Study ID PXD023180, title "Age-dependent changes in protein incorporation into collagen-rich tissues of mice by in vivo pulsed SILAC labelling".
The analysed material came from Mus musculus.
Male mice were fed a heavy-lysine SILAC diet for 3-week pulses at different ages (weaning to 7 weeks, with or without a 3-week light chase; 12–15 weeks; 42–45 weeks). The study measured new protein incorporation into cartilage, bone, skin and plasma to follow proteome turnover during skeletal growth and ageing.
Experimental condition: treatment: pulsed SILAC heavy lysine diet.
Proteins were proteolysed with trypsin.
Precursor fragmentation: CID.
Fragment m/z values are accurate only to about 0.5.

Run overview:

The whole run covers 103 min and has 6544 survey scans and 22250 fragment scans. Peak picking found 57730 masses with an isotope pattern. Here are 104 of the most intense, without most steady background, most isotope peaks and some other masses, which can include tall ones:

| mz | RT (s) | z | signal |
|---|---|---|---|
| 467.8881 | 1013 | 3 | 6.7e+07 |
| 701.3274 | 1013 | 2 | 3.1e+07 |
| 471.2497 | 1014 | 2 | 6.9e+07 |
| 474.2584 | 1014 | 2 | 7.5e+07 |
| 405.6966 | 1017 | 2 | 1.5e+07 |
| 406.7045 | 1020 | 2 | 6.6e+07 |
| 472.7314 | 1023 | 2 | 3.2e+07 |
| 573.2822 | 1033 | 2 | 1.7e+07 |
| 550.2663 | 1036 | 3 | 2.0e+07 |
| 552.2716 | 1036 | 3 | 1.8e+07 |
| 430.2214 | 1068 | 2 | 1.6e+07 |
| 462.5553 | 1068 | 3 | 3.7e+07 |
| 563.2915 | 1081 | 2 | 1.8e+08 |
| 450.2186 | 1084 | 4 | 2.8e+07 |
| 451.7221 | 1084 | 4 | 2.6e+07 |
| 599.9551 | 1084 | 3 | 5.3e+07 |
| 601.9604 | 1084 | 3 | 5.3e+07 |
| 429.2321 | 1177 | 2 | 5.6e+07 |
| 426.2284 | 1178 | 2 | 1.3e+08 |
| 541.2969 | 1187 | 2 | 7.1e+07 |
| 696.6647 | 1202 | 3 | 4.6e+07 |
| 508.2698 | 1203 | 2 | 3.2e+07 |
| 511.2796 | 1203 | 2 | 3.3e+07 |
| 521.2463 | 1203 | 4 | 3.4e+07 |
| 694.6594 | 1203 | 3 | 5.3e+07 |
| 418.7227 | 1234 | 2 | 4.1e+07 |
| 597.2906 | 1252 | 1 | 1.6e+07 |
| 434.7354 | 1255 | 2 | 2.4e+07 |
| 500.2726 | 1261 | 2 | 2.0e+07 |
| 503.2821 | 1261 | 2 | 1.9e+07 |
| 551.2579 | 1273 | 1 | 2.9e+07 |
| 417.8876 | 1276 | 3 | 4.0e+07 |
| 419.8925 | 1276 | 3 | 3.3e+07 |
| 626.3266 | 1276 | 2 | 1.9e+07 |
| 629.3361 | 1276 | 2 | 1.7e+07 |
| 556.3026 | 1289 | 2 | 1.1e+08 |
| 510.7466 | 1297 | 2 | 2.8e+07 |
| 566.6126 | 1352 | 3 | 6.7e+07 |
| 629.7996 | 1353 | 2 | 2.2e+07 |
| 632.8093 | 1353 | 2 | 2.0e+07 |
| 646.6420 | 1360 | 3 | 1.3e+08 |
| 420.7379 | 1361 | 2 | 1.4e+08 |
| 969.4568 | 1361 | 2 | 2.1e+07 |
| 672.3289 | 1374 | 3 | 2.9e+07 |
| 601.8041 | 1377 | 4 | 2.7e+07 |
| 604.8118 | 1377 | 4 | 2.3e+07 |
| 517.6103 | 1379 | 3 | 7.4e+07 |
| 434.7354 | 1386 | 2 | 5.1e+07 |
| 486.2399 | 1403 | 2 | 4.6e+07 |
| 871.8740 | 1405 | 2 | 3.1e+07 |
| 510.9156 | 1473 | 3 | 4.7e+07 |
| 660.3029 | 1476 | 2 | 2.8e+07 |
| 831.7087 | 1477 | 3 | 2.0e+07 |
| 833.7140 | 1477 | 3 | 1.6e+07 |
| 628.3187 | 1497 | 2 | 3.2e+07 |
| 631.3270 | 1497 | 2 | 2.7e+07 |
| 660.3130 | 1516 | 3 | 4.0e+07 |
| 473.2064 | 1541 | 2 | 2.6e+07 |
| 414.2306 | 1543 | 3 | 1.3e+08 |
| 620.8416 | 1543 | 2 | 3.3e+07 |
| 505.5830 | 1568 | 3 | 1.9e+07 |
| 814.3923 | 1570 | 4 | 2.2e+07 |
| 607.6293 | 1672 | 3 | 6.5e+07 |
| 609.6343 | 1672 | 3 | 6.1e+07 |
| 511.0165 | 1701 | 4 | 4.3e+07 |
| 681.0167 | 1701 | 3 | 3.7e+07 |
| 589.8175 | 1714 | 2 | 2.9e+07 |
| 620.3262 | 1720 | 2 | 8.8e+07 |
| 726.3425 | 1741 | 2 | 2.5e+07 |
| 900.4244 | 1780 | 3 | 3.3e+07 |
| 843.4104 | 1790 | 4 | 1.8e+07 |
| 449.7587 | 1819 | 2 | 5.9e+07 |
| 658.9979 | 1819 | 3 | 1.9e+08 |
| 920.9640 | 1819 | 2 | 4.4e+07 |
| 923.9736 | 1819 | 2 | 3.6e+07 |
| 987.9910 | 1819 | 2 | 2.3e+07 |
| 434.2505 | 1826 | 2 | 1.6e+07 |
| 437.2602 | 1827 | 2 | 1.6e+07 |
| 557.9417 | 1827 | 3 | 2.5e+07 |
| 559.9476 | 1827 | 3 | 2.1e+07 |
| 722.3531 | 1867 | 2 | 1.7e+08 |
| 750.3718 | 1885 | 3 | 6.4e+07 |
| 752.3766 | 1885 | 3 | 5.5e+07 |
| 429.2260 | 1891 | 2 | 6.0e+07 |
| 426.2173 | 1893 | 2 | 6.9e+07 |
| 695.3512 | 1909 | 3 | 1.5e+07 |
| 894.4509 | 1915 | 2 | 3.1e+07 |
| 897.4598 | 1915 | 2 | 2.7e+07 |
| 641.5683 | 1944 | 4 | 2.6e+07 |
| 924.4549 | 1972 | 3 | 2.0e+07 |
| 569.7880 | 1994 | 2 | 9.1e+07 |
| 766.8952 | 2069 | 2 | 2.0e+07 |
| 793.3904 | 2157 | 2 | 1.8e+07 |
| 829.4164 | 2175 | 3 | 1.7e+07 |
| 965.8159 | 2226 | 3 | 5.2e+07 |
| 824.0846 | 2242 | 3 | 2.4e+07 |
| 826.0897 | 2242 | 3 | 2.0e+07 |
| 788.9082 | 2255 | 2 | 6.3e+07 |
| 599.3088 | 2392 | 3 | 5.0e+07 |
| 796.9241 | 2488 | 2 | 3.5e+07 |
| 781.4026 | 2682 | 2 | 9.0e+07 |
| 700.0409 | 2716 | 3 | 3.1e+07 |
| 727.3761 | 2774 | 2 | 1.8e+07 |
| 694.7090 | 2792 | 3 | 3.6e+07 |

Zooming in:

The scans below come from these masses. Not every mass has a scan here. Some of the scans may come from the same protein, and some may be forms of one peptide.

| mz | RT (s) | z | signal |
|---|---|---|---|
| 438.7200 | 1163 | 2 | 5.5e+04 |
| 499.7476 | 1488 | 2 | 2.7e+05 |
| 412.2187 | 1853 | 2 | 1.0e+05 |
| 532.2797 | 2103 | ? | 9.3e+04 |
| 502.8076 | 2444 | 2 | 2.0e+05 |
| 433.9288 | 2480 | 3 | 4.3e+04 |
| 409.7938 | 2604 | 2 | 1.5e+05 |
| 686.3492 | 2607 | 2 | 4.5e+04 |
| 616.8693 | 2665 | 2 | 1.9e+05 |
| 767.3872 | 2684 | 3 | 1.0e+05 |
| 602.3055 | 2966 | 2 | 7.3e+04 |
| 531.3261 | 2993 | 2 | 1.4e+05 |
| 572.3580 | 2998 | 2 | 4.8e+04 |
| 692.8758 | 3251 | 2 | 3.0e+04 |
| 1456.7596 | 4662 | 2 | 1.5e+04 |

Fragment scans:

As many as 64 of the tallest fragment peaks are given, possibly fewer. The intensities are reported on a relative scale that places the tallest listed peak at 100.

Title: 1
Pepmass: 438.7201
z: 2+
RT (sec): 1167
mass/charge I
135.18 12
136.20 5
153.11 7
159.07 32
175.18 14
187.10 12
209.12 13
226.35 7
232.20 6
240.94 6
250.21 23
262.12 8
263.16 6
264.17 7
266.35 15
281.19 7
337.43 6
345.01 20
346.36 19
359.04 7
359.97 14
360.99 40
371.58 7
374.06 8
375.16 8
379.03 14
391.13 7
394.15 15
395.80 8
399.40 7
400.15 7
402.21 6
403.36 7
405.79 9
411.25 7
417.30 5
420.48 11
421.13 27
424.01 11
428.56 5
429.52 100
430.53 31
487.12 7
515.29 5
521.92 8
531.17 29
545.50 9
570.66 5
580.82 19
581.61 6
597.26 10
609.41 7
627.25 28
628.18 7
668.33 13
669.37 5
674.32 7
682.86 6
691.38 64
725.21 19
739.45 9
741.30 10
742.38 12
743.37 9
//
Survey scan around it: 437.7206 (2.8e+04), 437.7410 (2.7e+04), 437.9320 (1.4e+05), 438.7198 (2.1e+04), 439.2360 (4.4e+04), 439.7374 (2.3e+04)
Fragment ions: y1-H2O (135.18) | y1 (153.11) | b2 (209.12) | y2-H2O (232.20) | y2 (250.21) | p-H2O^2 (429.52) | b6 (627.25) | b6+i (628.18) | y6 (668.33) | y6+i (669.37) | y7 (739.45)
Sequence: HASMAEPK(+6)
Confidence in the match: almost certain
Protein: Beta-2-microglobulin (B2m, P01887)

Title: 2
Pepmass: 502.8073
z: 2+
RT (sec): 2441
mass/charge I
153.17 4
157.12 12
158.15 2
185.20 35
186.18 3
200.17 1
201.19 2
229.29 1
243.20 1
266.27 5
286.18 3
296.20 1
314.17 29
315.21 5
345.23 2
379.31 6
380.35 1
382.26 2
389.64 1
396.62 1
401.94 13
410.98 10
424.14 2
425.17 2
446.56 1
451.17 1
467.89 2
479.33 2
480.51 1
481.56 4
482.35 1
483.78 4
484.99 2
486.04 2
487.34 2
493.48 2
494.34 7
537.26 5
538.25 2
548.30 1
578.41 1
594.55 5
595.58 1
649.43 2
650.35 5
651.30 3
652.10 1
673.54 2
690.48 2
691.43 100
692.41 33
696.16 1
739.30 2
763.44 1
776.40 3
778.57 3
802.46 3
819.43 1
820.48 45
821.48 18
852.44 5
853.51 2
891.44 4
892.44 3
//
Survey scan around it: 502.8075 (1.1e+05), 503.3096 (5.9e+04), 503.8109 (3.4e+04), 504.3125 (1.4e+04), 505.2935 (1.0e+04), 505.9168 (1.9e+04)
Fragment ions: y1 (153.17) | a2 (157.12) | b2 (185.20) | y2 (266.27) | a3 (286.18) | b3 (314.17) | y3 (379.31) | y3+i (380.35) | y7-H2O^2 (401.94) | y7^2 (410.98) | y6 (691.43) | y6+i (692.41) | y7-H2O (802.46) | y7 (820.48) | y7+i (821.48) | b8 (852.44) | b8+i (853.51) | y8 (891.44) | y8+i (892.44)
Sequence: LAEPSQLLK(+6)
Confidence in the match: almost certain
Protein: Junction plakoglobin (Jup, Q02257)

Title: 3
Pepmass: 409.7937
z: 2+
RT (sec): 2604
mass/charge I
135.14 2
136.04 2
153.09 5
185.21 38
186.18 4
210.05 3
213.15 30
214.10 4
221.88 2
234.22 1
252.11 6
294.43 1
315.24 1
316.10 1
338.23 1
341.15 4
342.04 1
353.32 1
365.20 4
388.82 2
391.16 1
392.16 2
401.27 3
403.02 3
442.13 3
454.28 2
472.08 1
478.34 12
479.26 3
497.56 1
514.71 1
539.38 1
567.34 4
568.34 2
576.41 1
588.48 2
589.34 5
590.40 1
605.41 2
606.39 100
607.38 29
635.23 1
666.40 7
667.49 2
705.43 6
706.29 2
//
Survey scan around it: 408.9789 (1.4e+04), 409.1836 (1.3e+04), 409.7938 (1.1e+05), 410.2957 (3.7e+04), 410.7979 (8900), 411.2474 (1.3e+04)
Fragment ions: y1 (153.09) | a2 (185.21) | b2 (213.15) | y2 (252.11) | b3 (341.15) | y3 (365.20) | b4 (454.28) | y4 (478.34) | y4+i (479.26) | b5 (567.34) | b5+i (568.34) | y5-NH3 (589.34) | y5-NH3+i (590.40) | y5 (606.39) | y5+i (607.38) | b6 (666.40) | b6+i (667.49) | y6 (705.43) | y6+i (706.29)
Sequence: LVQLLVK(+6)
Confidence in the match: almost certain
Protein: Junction plakoglobin (Jup, Q02257)

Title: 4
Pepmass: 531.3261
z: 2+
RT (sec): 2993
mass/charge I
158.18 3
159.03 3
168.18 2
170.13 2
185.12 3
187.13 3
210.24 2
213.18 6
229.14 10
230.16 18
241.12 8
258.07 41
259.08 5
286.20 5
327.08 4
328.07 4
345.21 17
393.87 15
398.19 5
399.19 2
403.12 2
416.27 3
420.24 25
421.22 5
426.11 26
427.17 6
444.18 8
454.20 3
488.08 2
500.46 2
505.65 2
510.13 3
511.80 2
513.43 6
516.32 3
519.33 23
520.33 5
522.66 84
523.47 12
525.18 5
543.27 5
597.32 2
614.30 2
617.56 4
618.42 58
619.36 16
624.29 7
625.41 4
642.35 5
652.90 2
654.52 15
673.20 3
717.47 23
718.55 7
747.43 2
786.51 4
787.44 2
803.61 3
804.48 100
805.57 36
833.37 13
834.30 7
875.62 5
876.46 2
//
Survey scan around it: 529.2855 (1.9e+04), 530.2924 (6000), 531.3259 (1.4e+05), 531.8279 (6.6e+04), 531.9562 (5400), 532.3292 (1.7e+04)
Fragment ions: y2 (210.24) | a2 (230.16) | b2 (258.07) | b3-H2O (327.08) | b3 (345.21) | y8-H2O^2 (393.87) | a4 (416.27) | y4 (420.24) | y4+i (421.22) | b4-H2O (426.11) | b4 (444.18) | y5 (519.33) | y5+i (520.33) | p-H2O^2 (522.66) | b5-H2O (525.18) | b5 (543.27) | a6 (614.30) | y6 (618.42) | y6+i (619.36) | b6-H2O (624.29) | b6 (642.35) | y7 (717.47) | y7+i (718.55) | y8-H2O (786.51) | y8 (804.48) | y8+i (805.57) | y9 (875.62) | y9+i (876.46)
Sequence: WASVVVPLGK(+6)
Confidence in the match: almost certain
Protein: H-2 class I histocompatibility antigen, Q10 alpha chain (H2-Q10, P01898) (or a close relative)

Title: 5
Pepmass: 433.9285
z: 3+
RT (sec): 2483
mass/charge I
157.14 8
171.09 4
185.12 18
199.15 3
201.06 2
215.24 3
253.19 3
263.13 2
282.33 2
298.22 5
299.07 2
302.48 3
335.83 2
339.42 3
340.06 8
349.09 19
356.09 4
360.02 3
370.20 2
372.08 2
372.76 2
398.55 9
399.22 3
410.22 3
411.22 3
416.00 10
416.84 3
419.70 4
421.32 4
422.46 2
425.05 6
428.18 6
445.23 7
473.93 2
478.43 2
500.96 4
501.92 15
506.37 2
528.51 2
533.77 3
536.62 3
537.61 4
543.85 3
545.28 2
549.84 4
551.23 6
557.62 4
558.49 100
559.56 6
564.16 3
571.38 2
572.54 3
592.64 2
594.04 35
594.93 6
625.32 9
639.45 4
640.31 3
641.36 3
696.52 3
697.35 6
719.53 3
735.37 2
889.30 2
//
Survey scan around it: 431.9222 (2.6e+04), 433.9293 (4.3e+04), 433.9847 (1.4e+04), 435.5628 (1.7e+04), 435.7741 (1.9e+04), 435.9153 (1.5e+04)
Fragment ions: a2 (157.14) | b2 (185.12) | b3 (298.22) | y8^2 (445.23) | y9^2 (501.92) | y10^2 (558.49) | y11^2 (594.04)
Sequence: LAILGIHNEVSK(+6)
Confidence in the match: almost certain
Protein: Alpha-actinin-1 (Actn1, Q7TPR4)

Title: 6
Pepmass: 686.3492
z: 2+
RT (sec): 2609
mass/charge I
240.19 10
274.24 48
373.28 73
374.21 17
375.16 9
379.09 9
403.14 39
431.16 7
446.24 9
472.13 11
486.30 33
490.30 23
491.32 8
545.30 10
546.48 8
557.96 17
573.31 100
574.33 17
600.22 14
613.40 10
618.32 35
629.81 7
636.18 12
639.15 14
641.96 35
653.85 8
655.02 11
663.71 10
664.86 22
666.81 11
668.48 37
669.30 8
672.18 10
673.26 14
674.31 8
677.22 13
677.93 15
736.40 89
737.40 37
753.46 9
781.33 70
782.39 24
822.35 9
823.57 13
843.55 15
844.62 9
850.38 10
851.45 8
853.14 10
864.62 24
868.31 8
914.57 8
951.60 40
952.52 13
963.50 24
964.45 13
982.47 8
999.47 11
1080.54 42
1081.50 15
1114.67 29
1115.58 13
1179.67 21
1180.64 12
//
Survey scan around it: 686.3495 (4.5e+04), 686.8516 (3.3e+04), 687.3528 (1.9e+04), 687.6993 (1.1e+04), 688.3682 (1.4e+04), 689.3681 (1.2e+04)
Fragment ions: b2-H2O (240.19) | y2 (274.24) | y3 (373.28) | y3+i (374.21) | b3-H2O (403.14) | y4 (486.30) | b4-H2O (490.30) | y9^2 (557.96) | y5 (573.31) | y5+i (574.33) | b5-H2O (618.32) | b5 (636.18) | p-H2O^2 (677.22) | y6 (736.40) | y6+i (737.40) | b6-H2O (781.33) | b6-H2O+i (782.39) | y7 (864.62) | b7-H2O (868.31) | y8 (951.60) | y8+i (952.52) | b8-NH3 (982.47) | b8 (999.47) | b9-H2O (1080.54) | y9 (1114.67) | y9+i (1115.58) | b10-H2O (1179.67) | b10-H2O+i (1180.64)
Sequence: EQYSQYSLVVR
Confidence in the match: almost certain
Protein: Desmoglein-1-alpha (Dsg1a, Q61495) (or a close relative)

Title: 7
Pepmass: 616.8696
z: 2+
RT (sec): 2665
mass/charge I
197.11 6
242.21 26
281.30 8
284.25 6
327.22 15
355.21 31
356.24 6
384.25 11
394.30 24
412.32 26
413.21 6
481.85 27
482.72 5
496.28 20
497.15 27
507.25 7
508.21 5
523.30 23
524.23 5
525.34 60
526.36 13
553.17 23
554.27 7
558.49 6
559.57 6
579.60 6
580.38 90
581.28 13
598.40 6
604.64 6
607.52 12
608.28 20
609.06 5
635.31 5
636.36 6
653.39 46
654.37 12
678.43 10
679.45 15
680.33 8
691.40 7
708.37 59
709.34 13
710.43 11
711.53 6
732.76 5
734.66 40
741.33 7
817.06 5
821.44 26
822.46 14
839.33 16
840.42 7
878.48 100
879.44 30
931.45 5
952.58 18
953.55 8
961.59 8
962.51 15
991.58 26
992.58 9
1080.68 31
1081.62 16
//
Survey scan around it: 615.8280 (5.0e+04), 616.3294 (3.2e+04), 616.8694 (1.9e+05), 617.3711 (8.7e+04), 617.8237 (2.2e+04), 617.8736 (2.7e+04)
Fragment ions: b3 (242.21) | y2 (281.30) | a4 (327.22) | b4 (355.21) | b4+i (356.24) | a5 (384.25) | y3 (394.30) | b5 (412.32) | b5+i (413.21) | y9^2 (496.28) | b6-H2O (507.25) | y4 (523.30) | y4+i (524.23) | b6 (525.34) | b6+i (526.36) | y5 (580.38) | y5+i (581.28) | b7-H2O (635.31) | b7-NH3 (636.36) | b7 (653.39) | b7+i (654.37) | y6-NH3 (691.40) | y6 (708.37) | y6+i (709.34) | b8 (710.43) | b8+i (711.53) | y7 (821.44) | b9 (839.33) | b9+i (840.42) | y8 (878.48) | y8+i (879.44) | b10 (952.58) | b10+i (953.55) | y9 (991.58) | y9+i (992.58) | b11 (1080.68) | b11+i (1081.62)
Sequence: GAILGIQGEIQK(+6)
Confidence in the match: almost certain
Protein: Alpha-actinin-3 (Actn3, O88990)

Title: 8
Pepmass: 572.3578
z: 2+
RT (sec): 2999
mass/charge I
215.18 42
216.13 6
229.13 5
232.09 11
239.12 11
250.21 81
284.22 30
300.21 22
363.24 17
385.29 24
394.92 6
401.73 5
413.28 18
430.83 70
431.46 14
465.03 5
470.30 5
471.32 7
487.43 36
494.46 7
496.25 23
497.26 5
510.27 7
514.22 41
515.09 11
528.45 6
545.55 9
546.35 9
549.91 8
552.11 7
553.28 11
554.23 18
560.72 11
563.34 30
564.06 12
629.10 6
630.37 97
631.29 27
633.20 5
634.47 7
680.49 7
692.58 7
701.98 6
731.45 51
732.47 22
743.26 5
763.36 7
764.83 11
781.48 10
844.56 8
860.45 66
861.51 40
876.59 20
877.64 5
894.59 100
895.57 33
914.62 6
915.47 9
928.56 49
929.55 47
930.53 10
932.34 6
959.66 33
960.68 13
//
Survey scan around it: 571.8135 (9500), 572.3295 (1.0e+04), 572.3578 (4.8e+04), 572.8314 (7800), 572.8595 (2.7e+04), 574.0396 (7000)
Fragment ions: y2 (250.21) | b3 (300.21) | y3 (363.24) | a4 (385.29) | b4 (413.28) | y9-H2O^2 (471.32) | b5-H2O (496.25) | b5-H2O+i (497.26) | b5 (514.22) | b5+i (515.09) | b6-H2O (553.28) | p-H2O^2 (563.34) | y6 (630.37) | y6+i (631.29) | y7 (731.45) | y7+i (732.47) | b8-H2O (763.36) | b8 (781.48) | y8 (844.56) | b9-H2O (876.59) | b9-H2O+i (877.64) | b9 (894.59) | b9+i (895.57) | y9 (959.66) | y9+i (960.68)
Sequence: LADLTGPIIPK(+6)
Confidence in the match: almost certain
Protein: Tropomodulin-1 (Tmod1, P49813)

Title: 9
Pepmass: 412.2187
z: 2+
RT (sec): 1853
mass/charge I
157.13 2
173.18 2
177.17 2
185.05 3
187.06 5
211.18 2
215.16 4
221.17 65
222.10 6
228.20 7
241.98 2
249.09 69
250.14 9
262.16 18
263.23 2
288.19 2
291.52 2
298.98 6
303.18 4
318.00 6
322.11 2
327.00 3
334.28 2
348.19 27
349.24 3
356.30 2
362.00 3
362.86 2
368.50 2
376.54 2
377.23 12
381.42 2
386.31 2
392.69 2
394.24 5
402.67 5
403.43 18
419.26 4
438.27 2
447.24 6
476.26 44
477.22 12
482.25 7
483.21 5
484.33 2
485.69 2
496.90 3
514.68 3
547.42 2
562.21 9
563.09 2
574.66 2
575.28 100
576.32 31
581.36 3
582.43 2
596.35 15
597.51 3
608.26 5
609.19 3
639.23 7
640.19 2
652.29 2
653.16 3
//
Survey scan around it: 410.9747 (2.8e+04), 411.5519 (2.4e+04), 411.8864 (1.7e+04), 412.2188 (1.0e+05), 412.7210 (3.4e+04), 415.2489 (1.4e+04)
Fragment ions: y1-H2O (157.13) | a2 (221.17) | b2 (249.09) | y2 (262.16) | b3 (348.19) | y3 (377.23) | p-H2O^2 (403.43) | a4 (419.26) | b4 (447.24) | y4 (476.26) | y4+i (477.22) | b5 (562.21) | b5+i (563.09) | y5 (575.28) | y5+i (576.32)
Sequence: TFVVDSR
Confidence in the match: almost certain
Protein: Desmoglein-1-alpha (Dsg1a, Q61495) (or a close relative)

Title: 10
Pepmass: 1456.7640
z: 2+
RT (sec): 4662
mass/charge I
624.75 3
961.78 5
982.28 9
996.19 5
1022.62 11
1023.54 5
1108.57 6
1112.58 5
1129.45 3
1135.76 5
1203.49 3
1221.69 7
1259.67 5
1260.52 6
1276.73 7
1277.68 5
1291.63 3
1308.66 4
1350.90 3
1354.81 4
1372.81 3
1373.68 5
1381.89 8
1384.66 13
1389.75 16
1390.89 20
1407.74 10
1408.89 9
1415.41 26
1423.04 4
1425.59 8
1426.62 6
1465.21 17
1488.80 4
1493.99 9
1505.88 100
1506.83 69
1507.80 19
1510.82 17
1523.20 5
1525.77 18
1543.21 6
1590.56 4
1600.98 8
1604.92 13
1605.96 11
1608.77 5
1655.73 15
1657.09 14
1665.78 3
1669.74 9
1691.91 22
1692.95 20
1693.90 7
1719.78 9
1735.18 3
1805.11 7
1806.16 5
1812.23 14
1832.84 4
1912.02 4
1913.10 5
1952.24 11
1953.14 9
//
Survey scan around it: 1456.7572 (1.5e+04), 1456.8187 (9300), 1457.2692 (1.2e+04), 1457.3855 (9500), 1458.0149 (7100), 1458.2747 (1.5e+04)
Fragment ions: y10 (1022.62) | y10+i (1023.54) | b10 (1108.57) | y11 (1135.76) | b11 (1221.69) | b12-NH3 (1291.63) | b12 (1308.66) | b13-H2O (1389.75) | y13-H2O or b13-NH3 (1390.89) | b13 (1407.74) | y14-NH3 (1488.80) | y14 (1505.88) | y14+i (1506.83) | y15 (1604.92) | y15+i (1605.96) | y16 (1691.91) | y16+i (1692.95) | y17 (1805.11) | y17+i (1806.16) | y18 (1952.24) | y18+i (1953.14)
Sequence: GLYGINEDVFLSVPC(cam)ILGQNGISDVVK(+6)
Confidence in the match: highly likely
Protein: L-lactate dehydrogenase A chain (Ldha, P06151)

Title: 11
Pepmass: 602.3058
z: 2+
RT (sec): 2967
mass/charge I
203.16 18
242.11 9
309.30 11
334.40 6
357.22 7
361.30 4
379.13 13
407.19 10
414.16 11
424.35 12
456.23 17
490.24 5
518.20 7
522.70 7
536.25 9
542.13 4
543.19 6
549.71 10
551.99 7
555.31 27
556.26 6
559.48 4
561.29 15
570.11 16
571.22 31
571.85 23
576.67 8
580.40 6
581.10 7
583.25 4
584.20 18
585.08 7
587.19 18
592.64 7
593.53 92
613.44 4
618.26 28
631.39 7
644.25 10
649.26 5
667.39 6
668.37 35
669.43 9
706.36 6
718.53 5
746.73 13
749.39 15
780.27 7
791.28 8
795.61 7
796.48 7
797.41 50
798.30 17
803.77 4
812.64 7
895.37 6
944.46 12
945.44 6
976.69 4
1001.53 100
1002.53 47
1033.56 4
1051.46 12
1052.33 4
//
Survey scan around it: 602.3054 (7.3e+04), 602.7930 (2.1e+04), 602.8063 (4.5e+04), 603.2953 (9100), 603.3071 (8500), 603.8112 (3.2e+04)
Fragment ions: b2 (203.16) | b3-H2O (242.11) | y3 (309.30) | a4 (379.13) | b4 (407.19) | y4 (424.35) | b5-H2O (518.20) | b5 (536.25) | y5 (555.31) | y5+i (556.26) | p-H2O^2 (593.53) | b6-H2O (631.39) | b6 (649.26) | y6 (668.37) | y6+i (669.43) | y7 (797.41) | y7+i (798.30) | b8 (895.37) | y8 (944.46) | y8+i (945.44) | y9 (1001.53) | y9+i (1002.53) | b10-H2O (1033.56) | b10 (1051.46) | b10+i (1052.33)
Sequence: TTGFELMDGVK(+6)
Confidence in the match: almost certain
Protein: Desmoglein-1-alpha (Dsg1a, Q61495) (or a close relative)

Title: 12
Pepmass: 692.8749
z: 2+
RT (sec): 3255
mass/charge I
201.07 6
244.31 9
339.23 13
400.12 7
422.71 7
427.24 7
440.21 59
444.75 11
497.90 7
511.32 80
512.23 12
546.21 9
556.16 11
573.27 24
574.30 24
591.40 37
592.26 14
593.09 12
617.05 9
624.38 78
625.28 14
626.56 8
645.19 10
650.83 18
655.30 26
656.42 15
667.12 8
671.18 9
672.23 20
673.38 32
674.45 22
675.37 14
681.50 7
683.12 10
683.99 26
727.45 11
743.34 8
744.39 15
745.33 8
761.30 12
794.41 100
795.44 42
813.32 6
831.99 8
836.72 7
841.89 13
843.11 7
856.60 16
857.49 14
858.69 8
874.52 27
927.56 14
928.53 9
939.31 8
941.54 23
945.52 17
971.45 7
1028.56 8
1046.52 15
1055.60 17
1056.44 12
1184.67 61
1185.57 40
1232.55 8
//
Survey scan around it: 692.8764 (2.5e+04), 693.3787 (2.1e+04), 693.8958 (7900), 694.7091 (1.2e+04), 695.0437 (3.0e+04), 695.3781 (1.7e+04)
Fragment ions: b2 (201.07) | y3 (339.23) | b4-NH3 (427.24) | y4 (440.21) | y5 (511.32) | y5+i (512.23) | b5-H2O (573.27) | b5 (591.40) | b5+i (592.26) | y6 (624.38) | y6+i (625.28) | b6-NH3 (673.38) | p-H2O^2 (683.99) | b7-H2O (743.34) | b7-NH3 (744.39) | b7-NH3+i (745.33) | b7 (761.30) | y8 (794.41) | y8+i (795.44) | b8 (874.52) | b9-H2O (927.56) | y9 (941.54) | b9 (945.52) | b10-H2O (1028.56) | b10 (1046.52) | y10 (1055.60) | y10+i (1056.44) | y11 (1184.67) | y11+i (1185.57) | b12 (1232.55)
Sequence: TVENFVALATGEK(+6)
Confidence in the match: almost certain
Protein: Peptidyl-prolyl cis-trans isomerase C (Ppic, P30412)

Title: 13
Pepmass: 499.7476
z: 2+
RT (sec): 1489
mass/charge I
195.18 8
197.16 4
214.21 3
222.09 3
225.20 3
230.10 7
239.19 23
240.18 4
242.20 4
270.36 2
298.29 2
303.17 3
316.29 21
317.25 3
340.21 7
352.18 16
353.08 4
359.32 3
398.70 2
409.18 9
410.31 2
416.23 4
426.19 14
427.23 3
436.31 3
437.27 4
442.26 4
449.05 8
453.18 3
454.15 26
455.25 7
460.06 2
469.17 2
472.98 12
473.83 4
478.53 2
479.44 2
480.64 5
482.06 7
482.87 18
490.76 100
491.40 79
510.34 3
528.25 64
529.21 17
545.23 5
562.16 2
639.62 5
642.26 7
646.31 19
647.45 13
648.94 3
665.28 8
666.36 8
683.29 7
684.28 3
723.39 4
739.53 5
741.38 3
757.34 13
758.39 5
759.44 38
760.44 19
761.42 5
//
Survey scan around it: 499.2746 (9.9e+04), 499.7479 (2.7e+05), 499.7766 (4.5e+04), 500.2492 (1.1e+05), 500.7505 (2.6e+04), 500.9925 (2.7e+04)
Fragment ions: a2 (214.21) | b2-NH3 (225.20) | b2 (242.20) | y2 (316.29) | b3-NH3 (340.21) | b4-H2O (453.18) | b4-NH3 (454.15) | b4-NH3+i (455.25) | p-H2O^2 (490.76) | y4-H2O (510.34) | y4 (528.25) | y4+i (529.21) | y5 (642.26) | b6-H2O (665.28) | b6 (683.29) | b6+i (684.28) | y6 (757.34) | y6+i (758.39)
Sequence: QIDNPDYK(+6)
Confidence in the match: almost certain
Protein: Calreticulin (Calr, P14211)

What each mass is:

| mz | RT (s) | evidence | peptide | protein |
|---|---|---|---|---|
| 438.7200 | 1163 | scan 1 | HASMAEPK(+6) | B2m |
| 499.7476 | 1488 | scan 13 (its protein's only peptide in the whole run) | QIDNPDYK(+6) | Calr (rests on one peptide) |
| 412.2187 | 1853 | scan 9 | TFVVDSR | Dsg1a (or a close relative) |
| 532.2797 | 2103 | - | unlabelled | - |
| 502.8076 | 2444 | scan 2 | LAEPSQLLK(+6) | Jup |
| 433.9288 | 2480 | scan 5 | LAILGIHNEVSK(+6) | Actn1 |
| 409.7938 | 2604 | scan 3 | LVQLLVK(+6) | Jup |
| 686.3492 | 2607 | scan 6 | EQYSQYSLVVR | Dsg1a (or a close relative) |
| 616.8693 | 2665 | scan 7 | GAILGIQGEIQK(+6) | Actn3 |
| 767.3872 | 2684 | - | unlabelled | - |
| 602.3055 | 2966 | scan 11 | TTGFELMDGVK(+6) | Dsg1a (or a close relative) |
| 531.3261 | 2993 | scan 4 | WASVVVPLGK(+6) | H2-Q10 (or a close relative) |
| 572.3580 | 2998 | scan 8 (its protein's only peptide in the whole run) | LADLTGPIIPK(+6) | Tmod1 (rests on one peptide) |
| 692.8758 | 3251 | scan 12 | TVENFVALATGEK(+6) | Ppic |
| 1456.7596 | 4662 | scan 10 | GLYGINEDVFLSVPC(cam)ILGQNGISDVVK(+6) | Ldha |

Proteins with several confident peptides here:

- Scans 2 and 3: 2 peptides of Junction plakoglobin (Jup, Q02257). These scans cover residues 116-124 and 527-533 of its 745 residues.
- Scans 6, 9 and 11: 3 peptides of Desmoglein-1-alpha (Dsg1a, Q61495). These scans cover residues 228-238, 391-397 and 669-679 of its 1057 residues. Each could also come from a close relative.